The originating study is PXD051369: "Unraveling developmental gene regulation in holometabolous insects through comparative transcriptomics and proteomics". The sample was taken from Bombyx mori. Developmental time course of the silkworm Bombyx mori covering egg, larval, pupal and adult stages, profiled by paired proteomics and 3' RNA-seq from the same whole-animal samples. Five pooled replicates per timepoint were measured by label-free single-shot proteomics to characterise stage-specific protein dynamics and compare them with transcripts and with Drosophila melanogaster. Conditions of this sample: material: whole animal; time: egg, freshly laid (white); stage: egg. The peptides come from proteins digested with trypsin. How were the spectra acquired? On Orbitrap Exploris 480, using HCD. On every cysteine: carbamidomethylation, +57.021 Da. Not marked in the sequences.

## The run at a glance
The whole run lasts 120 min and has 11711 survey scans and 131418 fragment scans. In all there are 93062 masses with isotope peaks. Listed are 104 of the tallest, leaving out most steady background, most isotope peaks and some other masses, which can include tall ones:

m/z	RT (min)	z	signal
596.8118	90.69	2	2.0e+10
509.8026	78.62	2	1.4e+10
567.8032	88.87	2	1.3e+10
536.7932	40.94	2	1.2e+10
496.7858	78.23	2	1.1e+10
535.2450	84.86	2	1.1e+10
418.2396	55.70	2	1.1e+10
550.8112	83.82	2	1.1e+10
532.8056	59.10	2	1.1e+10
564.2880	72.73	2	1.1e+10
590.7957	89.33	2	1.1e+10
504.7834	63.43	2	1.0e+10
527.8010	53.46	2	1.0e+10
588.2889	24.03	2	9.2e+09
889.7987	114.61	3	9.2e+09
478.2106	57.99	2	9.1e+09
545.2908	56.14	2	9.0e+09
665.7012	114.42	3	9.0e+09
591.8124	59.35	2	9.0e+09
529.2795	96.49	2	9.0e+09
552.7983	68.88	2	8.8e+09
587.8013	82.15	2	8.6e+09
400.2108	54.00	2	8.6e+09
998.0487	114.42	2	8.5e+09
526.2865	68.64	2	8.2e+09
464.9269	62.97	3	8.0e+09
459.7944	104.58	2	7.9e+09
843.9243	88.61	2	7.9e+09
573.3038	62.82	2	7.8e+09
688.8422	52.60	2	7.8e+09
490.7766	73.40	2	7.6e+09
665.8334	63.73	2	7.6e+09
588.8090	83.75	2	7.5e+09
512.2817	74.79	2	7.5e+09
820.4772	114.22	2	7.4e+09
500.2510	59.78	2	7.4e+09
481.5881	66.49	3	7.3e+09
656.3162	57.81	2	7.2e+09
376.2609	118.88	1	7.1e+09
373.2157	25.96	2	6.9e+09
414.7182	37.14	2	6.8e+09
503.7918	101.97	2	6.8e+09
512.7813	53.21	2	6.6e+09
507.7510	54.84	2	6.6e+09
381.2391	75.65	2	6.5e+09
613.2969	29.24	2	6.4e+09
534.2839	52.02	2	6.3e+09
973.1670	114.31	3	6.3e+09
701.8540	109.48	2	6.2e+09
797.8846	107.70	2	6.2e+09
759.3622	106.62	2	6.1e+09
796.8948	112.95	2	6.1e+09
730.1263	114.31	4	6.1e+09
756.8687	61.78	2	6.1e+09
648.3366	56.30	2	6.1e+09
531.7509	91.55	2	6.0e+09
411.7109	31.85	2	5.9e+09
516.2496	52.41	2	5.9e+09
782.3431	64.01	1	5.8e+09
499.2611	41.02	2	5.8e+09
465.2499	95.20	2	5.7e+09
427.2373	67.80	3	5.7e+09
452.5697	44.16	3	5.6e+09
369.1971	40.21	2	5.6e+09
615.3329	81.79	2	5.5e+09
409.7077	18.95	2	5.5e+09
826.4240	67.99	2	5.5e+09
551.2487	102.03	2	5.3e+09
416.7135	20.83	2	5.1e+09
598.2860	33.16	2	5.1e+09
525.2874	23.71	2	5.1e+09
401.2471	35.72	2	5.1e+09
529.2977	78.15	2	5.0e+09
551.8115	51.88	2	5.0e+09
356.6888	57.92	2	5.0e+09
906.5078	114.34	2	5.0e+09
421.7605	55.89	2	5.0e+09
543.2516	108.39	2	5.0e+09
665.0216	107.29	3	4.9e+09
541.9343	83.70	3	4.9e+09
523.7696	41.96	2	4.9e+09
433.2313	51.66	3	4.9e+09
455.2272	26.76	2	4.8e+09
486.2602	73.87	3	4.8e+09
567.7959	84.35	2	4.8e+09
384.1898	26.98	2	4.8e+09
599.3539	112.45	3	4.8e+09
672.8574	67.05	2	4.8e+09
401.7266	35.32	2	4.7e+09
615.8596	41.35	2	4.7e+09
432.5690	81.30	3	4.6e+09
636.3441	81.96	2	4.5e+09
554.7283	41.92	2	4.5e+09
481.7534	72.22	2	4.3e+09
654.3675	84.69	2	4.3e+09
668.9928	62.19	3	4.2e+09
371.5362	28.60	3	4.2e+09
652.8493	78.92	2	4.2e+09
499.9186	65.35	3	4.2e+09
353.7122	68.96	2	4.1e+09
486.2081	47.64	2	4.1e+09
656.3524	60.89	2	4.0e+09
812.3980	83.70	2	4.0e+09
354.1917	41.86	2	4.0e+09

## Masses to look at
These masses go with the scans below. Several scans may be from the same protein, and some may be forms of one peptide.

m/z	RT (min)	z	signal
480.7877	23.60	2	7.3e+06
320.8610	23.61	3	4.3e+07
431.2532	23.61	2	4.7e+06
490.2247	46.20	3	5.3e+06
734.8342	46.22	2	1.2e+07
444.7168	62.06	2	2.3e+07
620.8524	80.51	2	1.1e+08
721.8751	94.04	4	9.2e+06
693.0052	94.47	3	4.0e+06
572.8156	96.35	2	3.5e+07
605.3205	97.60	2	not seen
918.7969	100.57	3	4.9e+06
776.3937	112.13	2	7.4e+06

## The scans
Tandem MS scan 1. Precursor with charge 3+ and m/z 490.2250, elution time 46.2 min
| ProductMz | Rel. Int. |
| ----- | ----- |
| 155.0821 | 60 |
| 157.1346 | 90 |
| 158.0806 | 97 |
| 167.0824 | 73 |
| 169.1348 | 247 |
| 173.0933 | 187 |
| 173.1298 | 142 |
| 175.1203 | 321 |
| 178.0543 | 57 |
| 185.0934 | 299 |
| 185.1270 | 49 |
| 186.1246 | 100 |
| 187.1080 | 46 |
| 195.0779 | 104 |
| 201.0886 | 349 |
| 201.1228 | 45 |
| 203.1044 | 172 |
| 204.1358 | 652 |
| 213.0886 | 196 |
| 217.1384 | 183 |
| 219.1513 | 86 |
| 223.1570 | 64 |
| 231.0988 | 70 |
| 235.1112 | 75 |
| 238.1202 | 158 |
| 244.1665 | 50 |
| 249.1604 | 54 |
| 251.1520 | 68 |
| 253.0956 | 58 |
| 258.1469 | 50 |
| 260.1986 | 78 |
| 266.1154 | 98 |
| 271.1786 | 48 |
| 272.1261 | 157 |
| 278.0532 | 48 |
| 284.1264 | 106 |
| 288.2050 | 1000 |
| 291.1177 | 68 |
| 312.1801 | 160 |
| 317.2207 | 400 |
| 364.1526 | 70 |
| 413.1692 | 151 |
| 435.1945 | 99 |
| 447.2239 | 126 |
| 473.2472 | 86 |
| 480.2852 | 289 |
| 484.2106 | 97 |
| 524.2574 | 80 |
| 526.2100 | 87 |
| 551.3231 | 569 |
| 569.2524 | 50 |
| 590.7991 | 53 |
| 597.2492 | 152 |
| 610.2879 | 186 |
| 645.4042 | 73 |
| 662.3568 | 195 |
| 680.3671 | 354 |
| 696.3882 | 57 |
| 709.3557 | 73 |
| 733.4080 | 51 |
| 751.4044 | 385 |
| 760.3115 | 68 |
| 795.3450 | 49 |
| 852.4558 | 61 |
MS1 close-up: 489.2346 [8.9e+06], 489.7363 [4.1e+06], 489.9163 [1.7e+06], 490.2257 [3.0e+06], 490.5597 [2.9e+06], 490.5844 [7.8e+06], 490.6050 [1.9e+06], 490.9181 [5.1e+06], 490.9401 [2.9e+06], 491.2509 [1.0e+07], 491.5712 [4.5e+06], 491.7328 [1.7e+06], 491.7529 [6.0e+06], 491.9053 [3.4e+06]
Peak annotations: y(4) at 447.2239, y(5) +Y at 610.2879, y(6) +V at 709.3557, b(2) +HI at 251.1520, b(4) +DC at 526.2100, b(5) +A at 597.2492, b(6) +Y at 760.3115, y(2)-H2O at 258.1469, a(2) at 223.1570, a(5) at 569.2524
Putative peptide: HIDCAYVYGNEK, high, 90%
From: NADP-dependent oxidoreductase domain-containing protein (A0A8R1WG51)

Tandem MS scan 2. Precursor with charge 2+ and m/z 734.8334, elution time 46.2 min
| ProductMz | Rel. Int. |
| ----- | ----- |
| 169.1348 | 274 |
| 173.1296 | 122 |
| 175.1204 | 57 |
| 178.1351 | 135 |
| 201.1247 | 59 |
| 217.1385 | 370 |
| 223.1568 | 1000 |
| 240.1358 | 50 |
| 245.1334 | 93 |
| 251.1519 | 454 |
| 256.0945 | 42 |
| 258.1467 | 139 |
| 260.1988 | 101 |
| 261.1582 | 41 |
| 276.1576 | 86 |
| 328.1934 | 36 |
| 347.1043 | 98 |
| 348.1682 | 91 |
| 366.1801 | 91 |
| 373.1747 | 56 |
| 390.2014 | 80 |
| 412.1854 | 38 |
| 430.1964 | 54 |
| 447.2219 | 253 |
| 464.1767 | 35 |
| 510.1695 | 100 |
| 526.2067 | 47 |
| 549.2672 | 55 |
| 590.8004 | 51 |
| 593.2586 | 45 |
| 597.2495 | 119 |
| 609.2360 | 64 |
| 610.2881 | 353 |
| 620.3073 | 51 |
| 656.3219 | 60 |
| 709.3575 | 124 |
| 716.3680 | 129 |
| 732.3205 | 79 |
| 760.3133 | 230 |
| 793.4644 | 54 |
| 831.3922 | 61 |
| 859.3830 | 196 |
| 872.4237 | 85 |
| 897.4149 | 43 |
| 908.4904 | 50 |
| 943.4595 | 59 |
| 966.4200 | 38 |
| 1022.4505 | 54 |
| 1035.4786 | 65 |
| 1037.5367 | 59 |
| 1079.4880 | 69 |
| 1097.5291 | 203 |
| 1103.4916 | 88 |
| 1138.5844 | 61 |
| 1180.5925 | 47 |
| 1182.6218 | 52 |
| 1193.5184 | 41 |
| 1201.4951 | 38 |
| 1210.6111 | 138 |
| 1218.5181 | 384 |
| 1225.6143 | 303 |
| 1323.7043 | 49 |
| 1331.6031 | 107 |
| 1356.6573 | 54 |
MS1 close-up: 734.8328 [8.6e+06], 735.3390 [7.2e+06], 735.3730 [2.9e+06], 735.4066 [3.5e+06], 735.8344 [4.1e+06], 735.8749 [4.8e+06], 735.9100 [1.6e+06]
The same neutral mass as scan 1, in a different charge state and at about the same time. The peaks in common include scan 1's b(2), b(4), b(5), b(6), y(4), y(5) and y(6).
Peak annotations: y(2) +EK at 276.1576, y(3) +N at 390.2014, y(4) +G at 447.2219, y(5) +Y at 610.2881, y(6) +V at 709.3575, y(7) +Y at 872.4237, y(8) +A at 943.4595, y(9) +C at 1103.4916, y(10) +D at 1218.5181, y(11) +I at 1331.6031, b(2) +HI at 251.1519, b(3) +D at 366.1801, b(4) +C at 526.2067, b(5) +A at 597.2495, b(6) +Y at 760.3133, b(7) +V at 859.3830, b(7)^2 at 430.1964, b(8) +Y at 1022.4505, b(10) +GN at 1193.5184, y(2)-H2O at 258.1467, y(3)-NH3 at 373.1747, y(5)-NH3 at 593.2586, y(10)-NH3 at 1201.4951, b(3)-H2O at 348.1682, a(2) at 223.1568, a(6) at 732.3205, a(7) at 831.3922, internal-DCA at 347.1043, internal-DCAY at 510.1695
Putative peptide: HIDCAYVYGNEK, very high, 99%
From: NADP-dependent oxidoreductase domain-containing protein (A0A8R1WG51)

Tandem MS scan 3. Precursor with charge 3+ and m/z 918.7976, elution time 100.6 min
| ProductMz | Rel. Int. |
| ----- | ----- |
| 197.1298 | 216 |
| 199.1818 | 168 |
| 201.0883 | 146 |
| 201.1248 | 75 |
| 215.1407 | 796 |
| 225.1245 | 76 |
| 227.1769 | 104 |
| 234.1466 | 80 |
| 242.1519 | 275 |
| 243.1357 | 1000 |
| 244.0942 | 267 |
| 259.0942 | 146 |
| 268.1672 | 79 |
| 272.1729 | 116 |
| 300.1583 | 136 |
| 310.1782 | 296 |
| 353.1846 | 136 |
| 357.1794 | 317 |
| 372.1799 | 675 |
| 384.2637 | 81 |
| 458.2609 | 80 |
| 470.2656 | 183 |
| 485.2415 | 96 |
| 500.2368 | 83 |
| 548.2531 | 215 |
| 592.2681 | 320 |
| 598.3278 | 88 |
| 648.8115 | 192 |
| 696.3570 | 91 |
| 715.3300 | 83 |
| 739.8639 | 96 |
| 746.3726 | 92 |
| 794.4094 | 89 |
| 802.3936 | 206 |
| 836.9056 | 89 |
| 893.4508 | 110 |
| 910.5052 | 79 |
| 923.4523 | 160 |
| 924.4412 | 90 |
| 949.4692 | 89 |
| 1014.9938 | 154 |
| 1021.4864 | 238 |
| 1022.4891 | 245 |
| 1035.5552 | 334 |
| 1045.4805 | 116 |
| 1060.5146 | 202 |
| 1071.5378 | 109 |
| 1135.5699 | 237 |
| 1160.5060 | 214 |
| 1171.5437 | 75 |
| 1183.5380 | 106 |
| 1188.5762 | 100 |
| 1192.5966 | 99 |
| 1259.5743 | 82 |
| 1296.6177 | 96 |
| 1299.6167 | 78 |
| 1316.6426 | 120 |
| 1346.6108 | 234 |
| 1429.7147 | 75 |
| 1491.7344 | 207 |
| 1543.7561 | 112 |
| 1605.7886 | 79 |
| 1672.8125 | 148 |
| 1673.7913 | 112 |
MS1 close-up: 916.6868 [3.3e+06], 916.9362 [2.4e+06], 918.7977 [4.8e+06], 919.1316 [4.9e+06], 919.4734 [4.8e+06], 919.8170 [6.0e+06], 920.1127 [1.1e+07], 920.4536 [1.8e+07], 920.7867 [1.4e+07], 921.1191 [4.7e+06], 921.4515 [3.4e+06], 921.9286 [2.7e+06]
Peak annotations: y(2) +YK at 310.1782, y(6) at 794.4094, y(7) +E at 923.4523, y(8) +H at 1060.5146, y(9) +Q at 1188.5762, y(10) +Q at 1316.6426, y(11) +L at 1429.7147, y(12) +N at 1543.7561, y(13) +E at 1672.8125, y(13)^2 at 836.9056, y(14)^2 +I at 893.4508, y(16)^2 +DQ at 1014.9938, y(17)^2 +L at 1071.5378, y(19)^2 +GA at 1135.5699, b(2) +LE at 243.1357, b(3) +E at 372.1799, y(9)-NH3 at 1171.5437, y(10)-NH3 at 1299.6167, b(2)-H2O at 225.1245, a(2) at 215.1407, internal-QI at 242.1519, internal-DQ at 244.0942, internal-EE at 259.0942, internal-EIG at 300.1583, internal-LDQ at 357.1794, internal-LDQI at 470.2656, internal-QIEN at 485.2415
Putative peptide: LEEIGALDQIENLQQHENEQIYK, very high, 99%
From: Importin subunit alpha (101747136, A0A8R1WMV6)

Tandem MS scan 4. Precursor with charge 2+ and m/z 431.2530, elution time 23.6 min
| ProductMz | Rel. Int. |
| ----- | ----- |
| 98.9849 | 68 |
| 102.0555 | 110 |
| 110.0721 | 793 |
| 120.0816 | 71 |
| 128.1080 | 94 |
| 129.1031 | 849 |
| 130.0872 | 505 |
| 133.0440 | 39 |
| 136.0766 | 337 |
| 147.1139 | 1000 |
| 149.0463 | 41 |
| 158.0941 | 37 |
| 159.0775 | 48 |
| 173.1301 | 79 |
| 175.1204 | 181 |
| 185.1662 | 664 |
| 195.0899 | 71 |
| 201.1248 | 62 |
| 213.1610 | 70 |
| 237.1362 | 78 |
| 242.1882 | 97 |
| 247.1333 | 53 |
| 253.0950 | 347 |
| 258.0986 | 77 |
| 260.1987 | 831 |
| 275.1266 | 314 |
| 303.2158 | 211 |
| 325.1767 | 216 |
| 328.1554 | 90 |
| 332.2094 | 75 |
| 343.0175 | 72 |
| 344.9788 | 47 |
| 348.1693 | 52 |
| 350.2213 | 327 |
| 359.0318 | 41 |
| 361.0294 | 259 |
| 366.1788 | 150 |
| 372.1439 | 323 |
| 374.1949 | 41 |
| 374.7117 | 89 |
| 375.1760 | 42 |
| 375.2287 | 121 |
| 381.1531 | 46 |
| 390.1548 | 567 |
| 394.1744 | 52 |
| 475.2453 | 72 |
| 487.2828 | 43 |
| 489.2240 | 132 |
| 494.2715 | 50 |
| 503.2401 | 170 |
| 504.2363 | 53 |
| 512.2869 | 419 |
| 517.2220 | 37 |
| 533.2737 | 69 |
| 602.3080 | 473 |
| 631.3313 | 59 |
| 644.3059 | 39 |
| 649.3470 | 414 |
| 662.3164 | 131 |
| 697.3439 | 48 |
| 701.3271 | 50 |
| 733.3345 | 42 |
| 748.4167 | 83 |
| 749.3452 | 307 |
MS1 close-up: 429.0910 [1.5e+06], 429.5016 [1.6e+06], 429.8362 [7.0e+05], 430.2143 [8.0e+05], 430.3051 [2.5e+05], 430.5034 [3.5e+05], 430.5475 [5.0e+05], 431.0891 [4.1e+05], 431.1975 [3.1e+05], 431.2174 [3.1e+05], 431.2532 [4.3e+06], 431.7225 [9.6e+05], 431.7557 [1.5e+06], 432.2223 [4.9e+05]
Peak annotations: y(1) +K at 147.1139, y(2) +I at 260.1987, y(3) +D at 375.2287, y(4) +H at 512.2869, y(5) +H at 649.3470, y(5)^2 at 325.1767, y(6) +V at 748.4167, y(6)^2 at 374.7117, b(2) +LV at 213.1610, b(3) +H at 350.2213, b(4) +H at 487.2828, b(5) +D at 602.3080, y(1)-H2O at 129.1031, y(1)-NH3 at 130.0872, y(2)-H2O at 242.1882, y(4)-H2O at 494.2715, y(5)-H2O at 631.3313, b(3)-H2O at 332.2094, a(2) at 185.1662, internal-VH at 237.1362, internal-HH-CO at 247.1333, internal-HD at 253.0950, internal-HH at 275.1266, internal-HDI at 366.1788, internal-VHH at 374.1949, internal-HHD at 390.1548, internal-VHHD at 489.2240, internal-HHDI at 503.2401, imm H at 110.0721
Putative peptide: LVHHDIK, very high, 99%
From: Importin subunit alpha (101747136, A0A8R1WMV6)

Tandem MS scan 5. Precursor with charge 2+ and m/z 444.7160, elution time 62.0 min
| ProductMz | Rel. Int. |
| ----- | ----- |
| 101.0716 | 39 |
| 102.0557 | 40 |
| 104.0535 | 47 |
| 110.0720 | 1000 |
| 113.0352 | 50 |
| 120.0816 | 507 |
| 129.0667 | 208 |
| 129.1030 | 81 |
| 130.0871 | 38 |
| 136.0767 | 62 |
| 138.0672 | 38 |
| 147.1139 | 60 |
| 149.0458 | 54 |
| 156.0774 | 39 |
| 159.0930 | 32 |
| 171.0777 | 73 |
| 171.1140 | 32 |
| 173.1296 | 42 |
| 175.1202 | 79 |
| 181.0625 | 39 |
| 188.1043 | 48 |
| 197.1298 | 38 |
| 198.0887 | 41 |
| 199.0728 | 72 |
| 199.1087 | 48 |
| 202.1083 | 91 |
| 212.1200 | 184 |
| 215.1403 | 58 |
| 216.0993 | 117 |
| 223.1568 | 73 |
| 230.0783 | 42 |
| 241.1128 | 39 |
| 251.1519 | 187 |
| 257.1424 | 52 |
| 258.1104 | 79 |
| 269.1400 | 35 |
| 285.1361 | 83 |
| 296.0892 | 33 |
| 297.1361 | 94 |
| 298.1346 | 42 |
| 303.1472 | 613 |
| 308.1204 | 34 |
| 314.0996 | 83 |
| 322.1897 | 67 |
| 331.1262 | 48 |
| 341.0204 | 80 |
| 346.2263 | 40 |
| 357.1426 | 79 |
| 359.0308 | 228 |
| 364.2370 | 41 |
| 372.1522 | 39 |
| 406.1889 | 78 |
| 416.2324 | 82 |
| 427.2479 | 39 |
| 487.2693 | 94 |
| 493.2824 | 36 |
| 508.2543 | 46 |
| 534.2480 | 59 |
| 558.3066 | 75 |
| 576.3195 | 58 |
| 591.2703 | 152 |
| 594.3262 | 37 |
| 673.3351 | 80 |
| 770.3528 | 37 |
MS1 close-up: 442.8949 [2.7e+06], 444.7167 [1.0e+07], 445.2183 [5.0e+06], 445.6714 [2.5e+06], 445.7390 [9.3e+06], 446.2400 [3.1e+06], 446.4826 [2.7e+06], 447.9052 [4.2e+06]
Peak annotations: y(2) +HF at 303.1472, y(3) +I at 416.2324, y(4) +A at 487.2693, y(5) +A at 558.3066, y(6) +D at 673.3351, b(2) +TN at 216.0993, b(3) +D at 331.1262, y(2)-H2O at 285.1361, y(7)-NH3 at 770.3528, b(2)-H2O at 198.0887, b(2)-NH3 at 199.0728, b(3)-NH3 at 314.0996, a(2) at 188.1043, internal-IH-CO at 223.1568, internal-ND at 230.0783, internal-IH at 251.1519, internal-DAA at 258.1104, internal-AIH at 322.1897, internal-NDAA at 372.1522, imm H at 110.0720, imm F at 120.0816
Putative peptide: TNDAAIHF, very high, 99%
From: Importin subunit alpha (101747136, A0A8R1WMV6)

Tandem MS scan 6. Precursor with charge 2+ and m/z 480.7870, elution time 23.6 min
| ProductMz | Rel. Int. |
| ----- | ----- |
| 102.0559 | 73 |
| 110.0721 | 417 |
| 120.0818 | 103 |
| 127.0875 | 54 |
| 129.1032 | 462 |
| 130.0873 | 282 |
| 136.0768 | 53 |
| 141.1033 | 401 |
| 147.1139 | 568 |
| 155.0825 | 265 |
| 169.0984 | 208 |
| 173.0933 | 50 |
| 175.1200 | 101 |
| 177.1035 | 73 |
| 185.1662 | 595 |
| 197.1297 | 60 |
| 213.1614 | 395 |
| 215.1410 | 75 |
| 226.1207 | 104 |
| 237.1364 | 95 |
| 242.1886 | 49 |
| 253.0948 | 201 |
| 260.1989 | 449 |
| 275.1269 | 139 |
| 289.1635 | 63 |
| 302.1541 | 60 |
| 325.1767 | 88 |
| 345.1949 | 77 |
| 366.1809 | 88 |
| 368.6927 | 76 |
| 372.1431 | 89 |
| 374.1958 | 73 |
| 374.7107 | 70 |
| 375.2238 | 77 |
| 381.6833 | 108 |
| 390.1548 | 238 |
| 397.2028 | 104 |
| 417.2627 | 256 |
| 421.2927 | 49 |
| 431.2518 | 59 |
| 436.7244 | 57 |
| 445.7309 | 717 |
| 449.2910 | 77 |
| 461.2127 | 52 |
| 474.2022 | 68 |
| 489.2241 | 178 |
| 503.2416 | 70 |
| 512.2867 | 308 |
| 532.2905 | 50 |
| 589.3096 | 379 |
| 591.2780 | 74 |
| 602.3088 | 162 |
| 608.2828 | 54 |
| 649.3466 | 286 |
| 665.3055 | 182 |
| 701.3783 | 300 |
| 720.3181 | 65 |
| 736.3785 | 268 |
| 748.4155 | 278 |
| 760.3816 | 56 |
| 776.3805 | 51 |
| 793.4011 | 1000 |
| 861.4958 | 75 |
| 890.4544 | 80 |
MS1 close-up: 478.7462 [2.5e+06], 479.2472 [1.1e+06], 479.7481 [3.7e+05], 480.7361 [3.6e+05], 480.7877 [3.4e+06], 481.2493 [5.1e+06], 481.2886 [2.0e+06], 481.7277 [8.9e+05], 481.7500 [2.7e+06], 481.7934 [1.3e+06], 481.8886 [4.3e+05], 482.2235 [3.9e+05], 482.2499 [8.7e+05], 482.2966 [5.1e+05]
Against scan 4, the neutral mass is about 99.07 Da heavier. The two peak together, so the shorter may have broken off the longer in the ion source. Shared peaks include that scan's y(1), y(2), y(3), y(4), y(5), y(5)^2, y(6) and y(6)^2. Shifted by that mass: scan 4's b(3) to 449.2910 (b(4) here), b(5) to 701.3783 (b(6) here).
Peak annotations: y(1) +K at 147.1139, y(2) +I at 260.1989, y(3) +D at 375.2238, y(4) +H at 512.2867, y(5) +H at 649.3466, y(5)^2 at 325.1767, y(6) +V at 748.4155, y(6)^2 at 374.7107, y(7) +L at 861.4958, y(7)^2 at 431.2518, b(2) +VL at 213.1614, b(4) +VH at 449.2910, b(6) +HD at 701.3783, y(1)-H2O at 129.1032, y(1)-NH3 at 130.0873, y(2)-H2O at 242.1886, a(2) at 185.1662, a(4) at 421.2927, internal-HDI at 366.1809, internal-VHH at 374.1958, internal-HHD at 390.1548, internal-VHHD at 489.2241, internal-HHDI at 503.2416, imm H at 110.0721
Putative peptide: VLVHHDIK, very high, 99%
From: Importin subunit alpha (101747136, A0A8R1WMV6)
Probable co-eluting peptide: APGFGDNRK (2+), giving b(2) at 169.0984, b(3) at 226.1207, y(3) at 417.2627, y(4) at 532.2905, y(5) at 589.3096, y(6) at 736.3785, y(7) at 793.4011, y(8) at 890.4544

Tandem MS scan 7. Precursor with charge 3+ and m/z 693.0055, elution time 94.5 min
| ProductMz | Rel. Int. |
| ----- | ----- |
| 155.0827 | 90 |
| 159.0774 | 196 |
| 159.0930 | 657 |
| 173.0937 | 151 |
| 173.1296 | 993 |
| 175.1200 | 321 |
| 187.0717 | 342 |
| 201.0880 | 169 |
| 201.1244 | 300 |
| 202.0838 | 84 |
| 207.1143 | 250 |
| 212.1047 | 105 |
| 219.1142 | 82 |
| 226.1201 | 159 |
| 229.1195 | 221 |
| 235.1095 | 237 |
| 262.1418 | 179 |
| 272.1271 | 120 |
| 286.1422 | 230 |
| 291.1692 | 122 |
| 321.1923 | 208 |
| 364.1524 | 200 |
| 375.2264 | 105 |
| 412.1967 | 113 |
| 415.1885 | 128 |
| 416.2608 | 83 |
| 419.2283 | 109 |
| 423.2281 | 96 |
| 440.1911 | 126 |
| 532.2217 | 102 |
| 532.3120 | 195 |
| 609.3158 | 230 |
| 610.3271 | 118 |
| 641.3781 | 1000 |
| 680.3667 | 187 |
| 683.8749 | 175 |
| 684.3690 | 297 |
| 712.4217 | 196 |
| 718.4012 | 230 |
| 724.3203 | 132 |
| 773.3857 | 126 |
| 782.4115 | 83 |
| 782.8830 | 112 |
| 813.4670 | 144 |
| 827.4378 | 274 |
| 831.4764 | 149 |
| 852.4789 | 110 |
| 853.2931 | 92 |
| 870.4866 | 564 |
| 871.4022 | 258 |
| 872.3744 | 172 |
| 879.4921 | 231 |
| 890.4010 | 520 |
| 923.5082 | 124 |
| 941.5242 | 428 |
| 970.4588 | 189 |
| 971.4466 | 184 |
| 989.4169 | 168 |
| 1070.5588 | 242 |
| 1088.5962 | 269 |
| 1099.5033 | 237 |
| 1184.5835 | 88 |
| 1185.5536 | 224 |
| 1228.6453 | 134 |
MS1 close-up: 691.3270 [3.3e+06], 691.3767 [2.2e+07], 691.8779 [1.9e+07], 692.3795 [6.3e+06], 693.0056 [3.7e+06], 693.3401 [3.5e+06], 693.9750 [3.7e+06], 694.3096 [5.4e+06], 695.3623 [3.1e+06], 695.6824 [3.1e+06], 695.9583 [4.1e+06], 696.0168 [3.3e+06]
Peak annotations: y(1) +R at 175.1200, y(3) +IQ at 416.2608, y(5) +PQ at 641.3781, y(5)^2 at 321.1923, y(6) +A at 712.4217, y(7) +T at 813.4670, y(8) +G at 870.4866, y(9) +A at 941.5242, y(10) +F at 1088.5962, b(2) +EA at 201.0880, b(3) +A at 272.1271, b(9) at 989.4169, y(8)-H2O at 852.4789, y(9)-H2O at 923.5082, b(4)-H2O at 440.1911, a(2) at 173.0937, imm W at 159.0930
Putative peptide: EAAWACSNVFAGTAPQIQR, very high, 99%
From: Importin subunit alpha (101747136, A0A8R1WMV6)
Probable co-eluting peptide: DAVEVFDADFEK (2+), giving b(2) at 187.0717, b(3) at 286.1422, b(4) at 415.1885, y(3) at 423.2281, y(6) at 724.3203, y(8) at 970.4588, y(9) at 1099.5033

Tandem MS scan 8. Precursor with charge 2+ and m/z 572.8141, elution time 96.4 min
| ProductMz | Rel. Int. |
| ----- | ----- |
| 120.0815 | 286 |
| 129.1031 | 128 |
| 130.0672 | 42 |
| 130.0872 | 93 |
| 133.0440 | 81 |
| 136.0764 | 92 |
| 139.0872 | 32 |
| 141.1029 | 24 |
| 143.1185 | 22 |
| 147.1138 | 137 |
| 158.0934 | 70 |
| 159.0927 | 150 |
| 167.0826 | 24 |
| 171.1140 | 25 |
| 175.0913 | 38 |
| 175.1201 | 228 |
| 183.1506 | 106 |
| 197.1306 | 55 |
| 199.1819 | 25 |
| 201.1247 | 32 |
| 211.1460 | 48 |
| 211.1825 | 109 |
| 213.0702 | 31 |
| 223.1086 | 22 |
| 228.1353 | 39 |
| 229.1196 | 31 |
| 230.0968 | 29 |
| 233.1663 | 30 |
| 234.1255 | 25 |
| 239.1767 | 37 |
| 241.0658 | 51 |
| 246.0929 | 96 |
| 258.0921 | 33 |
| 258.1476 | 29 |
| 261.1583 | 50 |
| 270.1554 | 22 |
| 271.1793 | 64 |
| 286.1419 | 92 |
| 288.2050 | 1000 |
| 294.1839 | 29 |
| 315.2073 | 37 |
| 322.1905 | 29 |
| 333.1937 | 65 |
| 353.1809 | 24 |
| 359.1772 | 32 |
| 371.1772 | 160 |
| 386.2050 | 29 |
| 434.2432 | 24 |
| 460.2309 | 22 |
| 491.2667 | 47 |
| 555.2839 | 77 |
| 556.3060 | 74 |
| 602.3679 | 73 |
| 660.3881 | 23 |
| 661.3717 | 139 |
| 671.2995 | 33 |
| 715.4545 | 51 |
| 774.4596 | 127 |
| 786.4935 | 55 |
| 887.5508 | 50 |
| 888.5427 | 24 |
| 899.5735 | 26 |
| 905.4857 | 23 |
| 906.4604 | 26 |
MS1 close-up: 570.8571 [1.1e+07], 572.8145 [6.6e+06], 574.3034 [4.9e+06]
Peak annotations: y(1) +K at 147.1138, y(2) +W at 333.1937, y(3) +T at 434.2432, y(4) +G at 491.2667, y(6) +GL at 661.3717, y(7) +L at 774.4596, y(8) +I at 887.5508, b(2) +CP at 258.0921, b(3) +I at 371.1772, y(1)-H2O at 129.1031, y(1)-NH3 at 130.0872, a(1) at 133.0440, a(2) at 230.0968, internal-GLG at 228.1353, imm W at 159.0927
Putative peptide: CPILGLGTWK, very high, 99%
From: NADP-dependent oxidoreductase domain-containing protein (A0A8R1WG51)

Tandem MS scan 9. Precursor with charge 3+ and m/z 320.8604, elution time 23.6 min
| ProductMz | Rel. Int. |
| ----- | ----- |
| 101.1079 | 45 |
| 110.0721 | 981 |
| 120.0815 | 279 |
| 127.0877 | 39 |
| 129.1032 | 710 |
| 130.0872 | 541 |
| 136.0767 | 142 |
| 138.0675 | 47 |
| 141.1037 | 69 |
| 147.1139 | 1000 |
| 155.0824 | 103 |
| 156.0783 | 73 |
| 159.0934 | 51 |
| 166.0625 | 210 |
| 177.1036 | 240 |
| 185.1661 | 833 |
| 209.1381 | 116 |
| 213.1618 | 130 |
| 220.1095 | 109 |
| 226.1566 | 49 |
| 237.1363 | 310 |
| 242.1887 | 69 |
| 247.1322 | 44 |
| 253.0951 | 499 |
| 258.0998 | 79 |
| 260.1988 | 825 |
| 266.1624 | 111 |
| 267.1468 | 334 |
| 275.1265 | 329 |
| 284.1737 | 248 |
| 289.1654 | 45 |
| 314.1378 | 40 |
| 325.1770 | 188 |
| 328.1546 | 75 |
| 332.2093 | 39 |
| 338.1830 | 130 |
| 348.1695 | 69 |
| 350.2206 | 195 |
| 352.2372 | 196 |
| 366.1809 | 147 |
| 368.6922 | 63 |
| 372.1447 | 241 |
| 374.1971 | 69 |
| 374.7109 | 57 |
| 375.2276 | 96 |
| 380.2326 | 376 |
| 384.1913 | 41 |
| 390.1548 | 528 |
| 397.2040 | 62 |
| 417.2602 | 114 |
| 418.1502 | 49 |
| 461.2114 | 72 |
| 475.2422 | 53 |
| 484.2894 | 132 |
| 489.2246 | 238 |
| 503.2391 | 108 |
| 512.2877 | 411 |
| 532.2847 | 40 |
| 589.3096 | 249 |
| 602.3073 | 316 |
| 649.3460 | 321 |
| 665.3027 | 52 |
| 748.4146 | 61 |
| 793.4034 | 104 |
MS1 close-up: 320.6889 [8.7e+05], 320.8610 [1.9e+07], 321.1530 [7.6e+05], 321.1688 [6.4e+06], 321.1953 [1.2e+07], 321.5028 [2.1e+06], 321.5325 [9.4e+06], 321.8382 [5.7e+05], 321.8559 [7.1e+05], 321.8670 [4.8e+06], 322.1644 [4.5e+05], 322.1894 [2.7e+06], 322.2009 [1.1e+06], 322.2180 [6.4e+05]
The same neutral mass as scan 6, in a different charge state and at about the same time. Shared peaks include that scan's y(1), y(2), y(3), y(4), y(5), y(5)^2, y(6) and y(6)^2.
Peak annotations: y(1) +K at 147.1139, y(2) +I at 260.1988, y(3) +D at 375.2276, y(4) +H at 512.2877, y(5) +H at 649.3460, y(5)^2 at 325.1770, y(6) +V at 748.4146, y(6)^2 at 374.7109, b(2) +VL at 213.1618, y(1)-H2O at 129.1032, y(1)-NH3 at 130.0872, y(2)-H2O at 242.1887, a(2) at 185.1661, internal-VH at 237.1363, internal-HH-CO at 247.1322, internal-HD at 253.0951, internal-HH at 275.1265, internal-LVH at 350.2206, internal-HDI at 366.1809, internal-VHH at 374.1971, internal-HHD at 390.1548, internal-VHHD at 489.2246, internal-HHDI at 503.2391, imm K at 101.1079, imm H at 110.0721
Putative peptide: VLVHHDIK, very high, 99%
From: Importin subunit alpha (101747136, A0A8R1WMV6)

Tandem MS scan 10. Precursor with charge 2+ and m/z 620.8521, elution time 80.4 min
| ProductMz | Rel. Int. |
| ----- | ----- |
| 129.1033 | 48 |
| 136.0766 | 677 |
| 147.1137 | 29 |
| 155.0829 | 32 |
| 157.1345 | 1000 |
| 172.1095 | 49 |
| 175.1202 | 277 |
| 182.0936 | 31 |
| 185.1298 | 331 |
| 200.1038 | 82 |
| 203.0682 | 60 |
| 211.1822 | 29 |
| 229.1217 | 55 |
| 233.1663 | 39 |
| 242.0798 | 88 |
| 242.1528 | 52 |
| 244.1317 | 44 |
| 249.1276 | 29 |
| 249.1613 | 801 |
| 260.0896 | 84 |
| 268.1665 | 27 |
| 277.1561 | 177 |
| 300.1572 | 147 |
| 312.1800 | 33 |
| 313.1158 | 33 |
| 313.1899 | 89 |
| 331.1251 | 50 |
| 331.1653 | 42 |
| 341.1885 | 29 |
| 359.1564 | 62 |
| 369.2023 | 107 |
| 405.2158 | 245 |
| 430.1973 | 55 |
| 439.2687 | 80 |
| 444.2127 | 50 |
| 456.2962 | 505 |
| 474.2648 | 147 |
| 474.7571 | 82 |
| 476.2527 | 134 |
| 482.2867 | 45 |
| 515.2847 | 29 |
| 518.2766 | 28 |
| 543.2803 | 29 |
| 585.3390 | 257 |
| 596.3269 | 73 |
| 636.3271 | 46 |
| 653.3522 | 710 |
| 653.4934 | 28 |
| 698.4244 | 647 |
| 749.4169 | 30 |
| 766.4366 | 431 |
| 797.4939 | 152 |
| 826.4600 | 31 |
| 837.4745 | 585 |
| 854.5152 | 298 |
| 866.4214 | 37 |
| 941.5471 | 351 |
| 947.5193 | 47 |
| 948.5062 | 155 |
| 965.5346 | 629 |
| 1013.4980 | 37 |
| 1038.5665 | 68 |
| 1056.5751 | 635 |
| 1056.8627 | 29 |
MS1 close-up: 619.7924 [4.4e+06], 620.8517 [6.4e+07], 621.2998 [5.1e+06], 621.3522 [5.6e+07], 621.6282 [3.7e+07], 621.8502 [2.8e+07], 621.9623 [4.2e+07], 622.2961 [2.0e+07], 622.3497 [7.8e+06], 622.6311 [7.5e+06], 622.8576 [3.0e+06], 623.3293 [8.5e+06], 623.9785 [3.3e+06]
Peak annotations: y(1) +R at 175.1202, y(4) +PIA at 456.2962, y(5) +E at 585.3390, y(6) +L at 698.4244, y(7) +V at 797.4939, y(8) +G at 854.5152, y(9) +S at 941.5471, y(10) +D at 1056.5751, b(2) +AI at 185.1298, b(3) +D at 300.1572, b(5) +SG at 444.2127, b(6) +V at 543.2803, y(4)-NH3 at 439.2687, y(10)-H2O at 1038.5665, a(2) at 157.1345, a(6) at 515.2847, internal-DS at 203.0682, internal-ID at 229.1217, internal-DSG-H2O at 242.0798, internal-SGV at 244.1317, internal-DSG at 260.0896, internal-DSGV at 359.1564
Putative peptide: AIDSGVLEPIAR, very high, 99%
From: Importin subunit alpha (101747136, A0A8R1WMV6)

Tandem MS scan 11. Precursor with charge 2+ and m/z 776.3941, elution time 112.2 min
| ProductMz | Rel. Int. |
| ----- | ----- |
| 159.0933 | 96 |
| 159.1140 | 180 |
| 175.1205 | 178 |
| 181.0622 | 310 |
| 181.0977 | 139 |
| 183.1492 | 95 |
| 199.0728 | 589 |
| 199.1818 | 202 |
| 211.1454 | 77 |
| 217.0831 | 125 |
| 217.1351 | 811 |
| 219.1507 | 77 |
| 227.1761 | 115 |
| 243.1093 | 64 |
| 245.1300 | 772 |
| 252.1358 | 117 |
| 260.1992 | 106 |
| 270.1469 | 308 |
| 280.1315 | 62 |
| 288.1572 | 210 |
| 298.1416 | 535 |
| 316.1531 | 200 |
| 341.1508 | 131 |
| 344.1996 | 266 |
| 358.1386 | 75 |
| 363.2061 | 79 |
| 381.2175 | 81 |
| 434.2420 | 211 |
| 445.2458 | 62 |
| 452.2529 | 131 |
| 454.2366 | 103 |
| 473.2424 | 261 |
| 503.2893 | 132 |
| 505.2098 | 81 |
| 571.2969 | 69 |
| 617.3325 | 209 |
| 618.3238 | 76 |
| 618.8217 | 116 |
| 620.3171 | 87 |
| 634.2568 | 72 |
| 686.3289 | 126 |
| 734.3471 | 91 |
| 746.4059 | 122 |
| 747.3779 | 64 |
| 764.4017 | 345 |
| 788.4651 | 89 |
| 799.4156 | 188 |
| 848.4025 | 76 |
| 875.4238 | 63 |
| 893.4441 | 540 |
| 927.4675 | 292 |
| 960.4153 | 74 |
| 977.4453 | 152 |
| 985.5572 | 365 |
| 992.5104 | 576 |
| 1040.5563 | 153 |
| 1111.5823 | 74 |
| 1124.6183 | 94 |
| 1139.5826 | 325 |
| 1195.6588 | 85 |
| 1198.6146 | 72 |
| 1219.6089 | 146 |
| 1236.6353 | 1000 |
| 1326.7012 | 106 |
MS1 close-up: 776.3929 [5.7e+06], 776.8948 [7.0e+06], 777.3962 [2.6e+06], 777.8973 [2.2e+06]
Peak annotations: y(2) +LK at 260.1992, y(4) +NE at 503.2893, y(5) +N at 617.3325, y(6) +F at 764.4017, y(7) +E at 893.4441, y(8) +V at 992.5104, y(9) +F at 1139.5826, y(10) +P at 1236.6353, y(10)^2 at 618.8217, b(2) +(+42.01)-SS at 217.0831, b(3) +V at 316.1531, y(6)-NH3 at 747.3779, y(10)-NH3 at 1219.6089, b(2)-H2O at 199.0728, b(3)-H2O at 298.1416, a(3) at 288.1572, internal-PF-CO at 217.1351, internal-PF at 245.1300, internal-VPF at 344.1996, internal-NNE at 358.1386, internal-PFVE at 473.2424, internal-EFNN at 505.2098, internal-PFVEF at 620.3171
Putative peptide: (+42.01)-SSVPFVEFNNELK, very high, 99%
From: NADP-dependent oxidoreductase domain-containing protein (A0A8R1WG51)

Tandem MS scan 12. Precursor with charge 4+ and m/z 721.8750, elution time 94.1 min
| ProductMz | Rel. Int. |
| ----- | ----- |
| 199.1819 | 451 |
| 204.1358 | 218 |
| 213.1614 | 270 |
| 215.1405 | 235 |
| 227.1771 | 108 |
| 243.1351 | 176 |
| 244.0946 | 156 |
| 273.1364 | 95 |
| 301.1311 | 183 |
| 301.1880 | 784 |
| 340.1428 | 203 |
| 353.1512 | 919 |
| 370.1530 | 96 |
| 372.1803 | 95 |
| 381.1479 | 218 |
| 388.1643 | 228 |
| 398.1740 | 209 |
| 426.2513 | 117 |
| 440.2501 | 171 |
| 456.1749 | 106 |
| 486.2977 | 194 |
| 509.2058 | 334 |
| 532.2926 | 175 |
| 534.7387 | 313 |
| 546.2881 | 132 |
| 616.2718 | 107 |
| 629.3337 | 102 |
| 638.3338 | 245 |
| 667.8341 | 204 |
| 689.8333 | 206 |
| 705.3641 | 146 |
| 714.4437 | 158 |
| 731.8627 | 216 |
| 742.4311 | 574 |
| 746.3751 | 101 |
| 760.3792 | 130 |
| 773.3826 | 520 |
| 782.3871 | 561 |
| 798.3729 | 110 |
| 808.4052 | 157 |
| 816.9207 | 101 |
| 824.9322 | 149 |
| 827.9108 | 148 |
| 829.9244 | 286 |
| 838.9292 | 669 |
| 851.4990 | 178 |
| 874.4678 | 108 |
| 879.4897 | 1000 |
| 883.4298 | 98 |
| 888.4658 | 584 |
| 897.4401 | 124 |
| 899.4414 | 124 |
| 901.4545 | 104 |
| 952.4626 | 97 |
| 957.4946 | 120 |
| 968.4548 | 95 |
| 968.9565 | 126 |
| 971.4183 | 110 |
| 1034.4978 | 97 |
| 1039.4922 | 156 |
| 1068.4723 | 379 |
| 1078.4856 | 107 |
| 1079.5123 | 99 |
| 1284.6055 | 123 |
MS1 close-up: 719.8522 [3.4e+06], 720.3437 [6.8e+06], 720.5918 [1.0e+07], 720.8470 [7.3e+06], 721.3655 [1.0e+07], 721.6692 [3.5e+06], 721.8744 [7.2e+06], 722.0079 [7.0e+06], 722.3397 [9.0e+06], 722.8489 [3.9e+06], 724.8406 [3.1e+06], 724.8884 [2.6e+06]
Peak annotations: y(15)^2 at 957.4946, b(2) +LE at 243.1351, b(3) +E at 372.1803, y(8)-NH3 at 1034.4978, y(13)-NH3^2 at 827.9108, b(9)-NH3 at 952.4626, a(2) at 215.1405
Putative peptide: LEEIGALDQIENLQQHENEQIYKK via the M+2 peak, very low, 25%; or something else, moderate, 75%
From: Importin subunit alpha (101747136, A0A8R1WMV6), if the peptide is right

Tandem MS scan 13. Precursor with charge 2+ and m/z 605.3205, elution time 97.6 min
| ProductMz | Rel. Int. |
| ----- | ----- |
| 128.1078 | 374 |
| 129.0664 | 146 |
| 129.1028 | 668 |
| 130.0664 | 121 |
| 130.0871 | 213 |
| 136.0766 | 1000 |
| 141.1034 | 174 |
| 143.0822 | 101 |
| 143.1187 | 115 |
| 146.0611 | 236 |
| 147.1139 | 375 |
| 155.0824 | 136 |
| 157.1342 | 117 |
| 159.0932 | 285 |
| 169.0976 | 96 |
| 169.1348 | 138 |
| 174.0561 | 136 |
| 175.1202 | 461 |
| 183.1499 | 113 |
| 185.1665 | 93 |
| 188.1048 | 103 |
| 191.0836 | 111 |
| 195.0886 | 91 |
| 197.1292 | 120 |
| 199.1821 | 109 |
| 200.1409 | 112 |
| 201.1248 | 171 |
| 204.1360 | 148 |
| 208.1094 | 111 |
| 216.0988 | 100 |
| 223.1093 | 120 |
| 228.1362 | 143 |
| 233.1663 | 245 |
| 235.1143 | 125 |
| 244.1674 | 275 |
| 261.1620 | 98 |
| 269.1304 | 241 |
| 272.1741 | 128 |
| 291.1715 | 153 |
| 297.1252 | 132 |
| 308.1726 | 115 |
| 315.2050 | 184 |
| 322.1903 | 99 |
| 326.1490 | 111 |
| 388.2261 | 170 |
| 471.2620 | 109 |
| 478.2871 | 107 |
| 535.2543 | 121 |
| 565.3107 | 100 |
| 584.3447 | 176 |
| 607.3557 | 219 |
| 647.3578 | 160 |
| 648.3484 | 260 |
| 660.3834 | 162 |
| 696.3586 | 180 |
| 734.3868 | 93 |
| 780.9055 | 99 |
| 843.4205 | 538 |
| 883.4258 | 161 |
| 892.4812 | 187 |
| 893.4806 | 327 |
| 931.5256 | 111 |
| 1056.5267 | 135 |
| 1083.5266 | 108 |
Peak annotations: nothing assigned
Putative peptide: none found

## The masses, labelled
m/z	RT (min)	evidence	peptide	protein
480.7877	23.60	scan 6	VLVHHDIK	Importin subunit alpha (A0A8R1WMV6)
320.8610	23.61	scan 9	VLVHHDIK	Importin subunit alpha (A0A8R1WMV6)
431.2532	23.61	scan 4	LVHHDIK	Importin subunit alpha (A0A8R1WMV6)
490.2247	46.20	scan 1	HIDCAYVYGNEK	NADP-dependent oxidoreductase domain-containing protein (A0A8R1WG51)
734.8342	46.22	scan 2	HIDCAYVYGNEK	NADP-dependent oxidoreductase domain-containing protein (A0A8R1WG51)
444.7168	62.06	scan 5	TNDAAIHF	Importin subunit alpha (A0A8R1WMV6)
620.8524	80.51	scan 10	AIDSGVLEPIAR	Importin subunit alpha (A0A8R1WMV6)
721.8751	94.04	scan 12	LEEIGALDQIENLQQHENEQIYKK via the M+2 peak (only a guess)	Importin subunit alpha (A0A8R1WMV6), if the peptide is right
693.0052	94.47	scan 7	EAAWACSNVFAGTAPQIQR	Importin subunit alpha (A0A8R1WMV6)
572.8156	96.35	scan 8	CPILGLGTWK	NADP-dependent oxidoreductase domain-containing protein (A0A8R1WG51)
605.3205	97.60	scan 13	unassigned	-
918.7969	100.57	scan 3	LEEIGALDQIENLQQHENEQIYK	Importin subunit alpha (A0A8R1WMV6)
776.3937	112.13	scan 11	(+42.01)-SSVPFVEFNNELK	NADP-dependent oxidoreductase domain-containing protein (A0A8R1WG51)

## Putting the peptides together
- Scans 1, 2, 8 and 11: 3 peptides of NADP-dependent oxidoreductase domain-containing protein (A0A8R1WG51). These scans cover residues 2-24 and 44-55 of its 317 residues.
- Scans 3, 4, 5, 6, 7, 9 and 10: 6 peptides of Importin subunit alpha (101747136, A0A8R1WMV6). These scans cover residues 334-372, 444-466 and 497-504 of its 504 residues. Scan 12 may belong here too.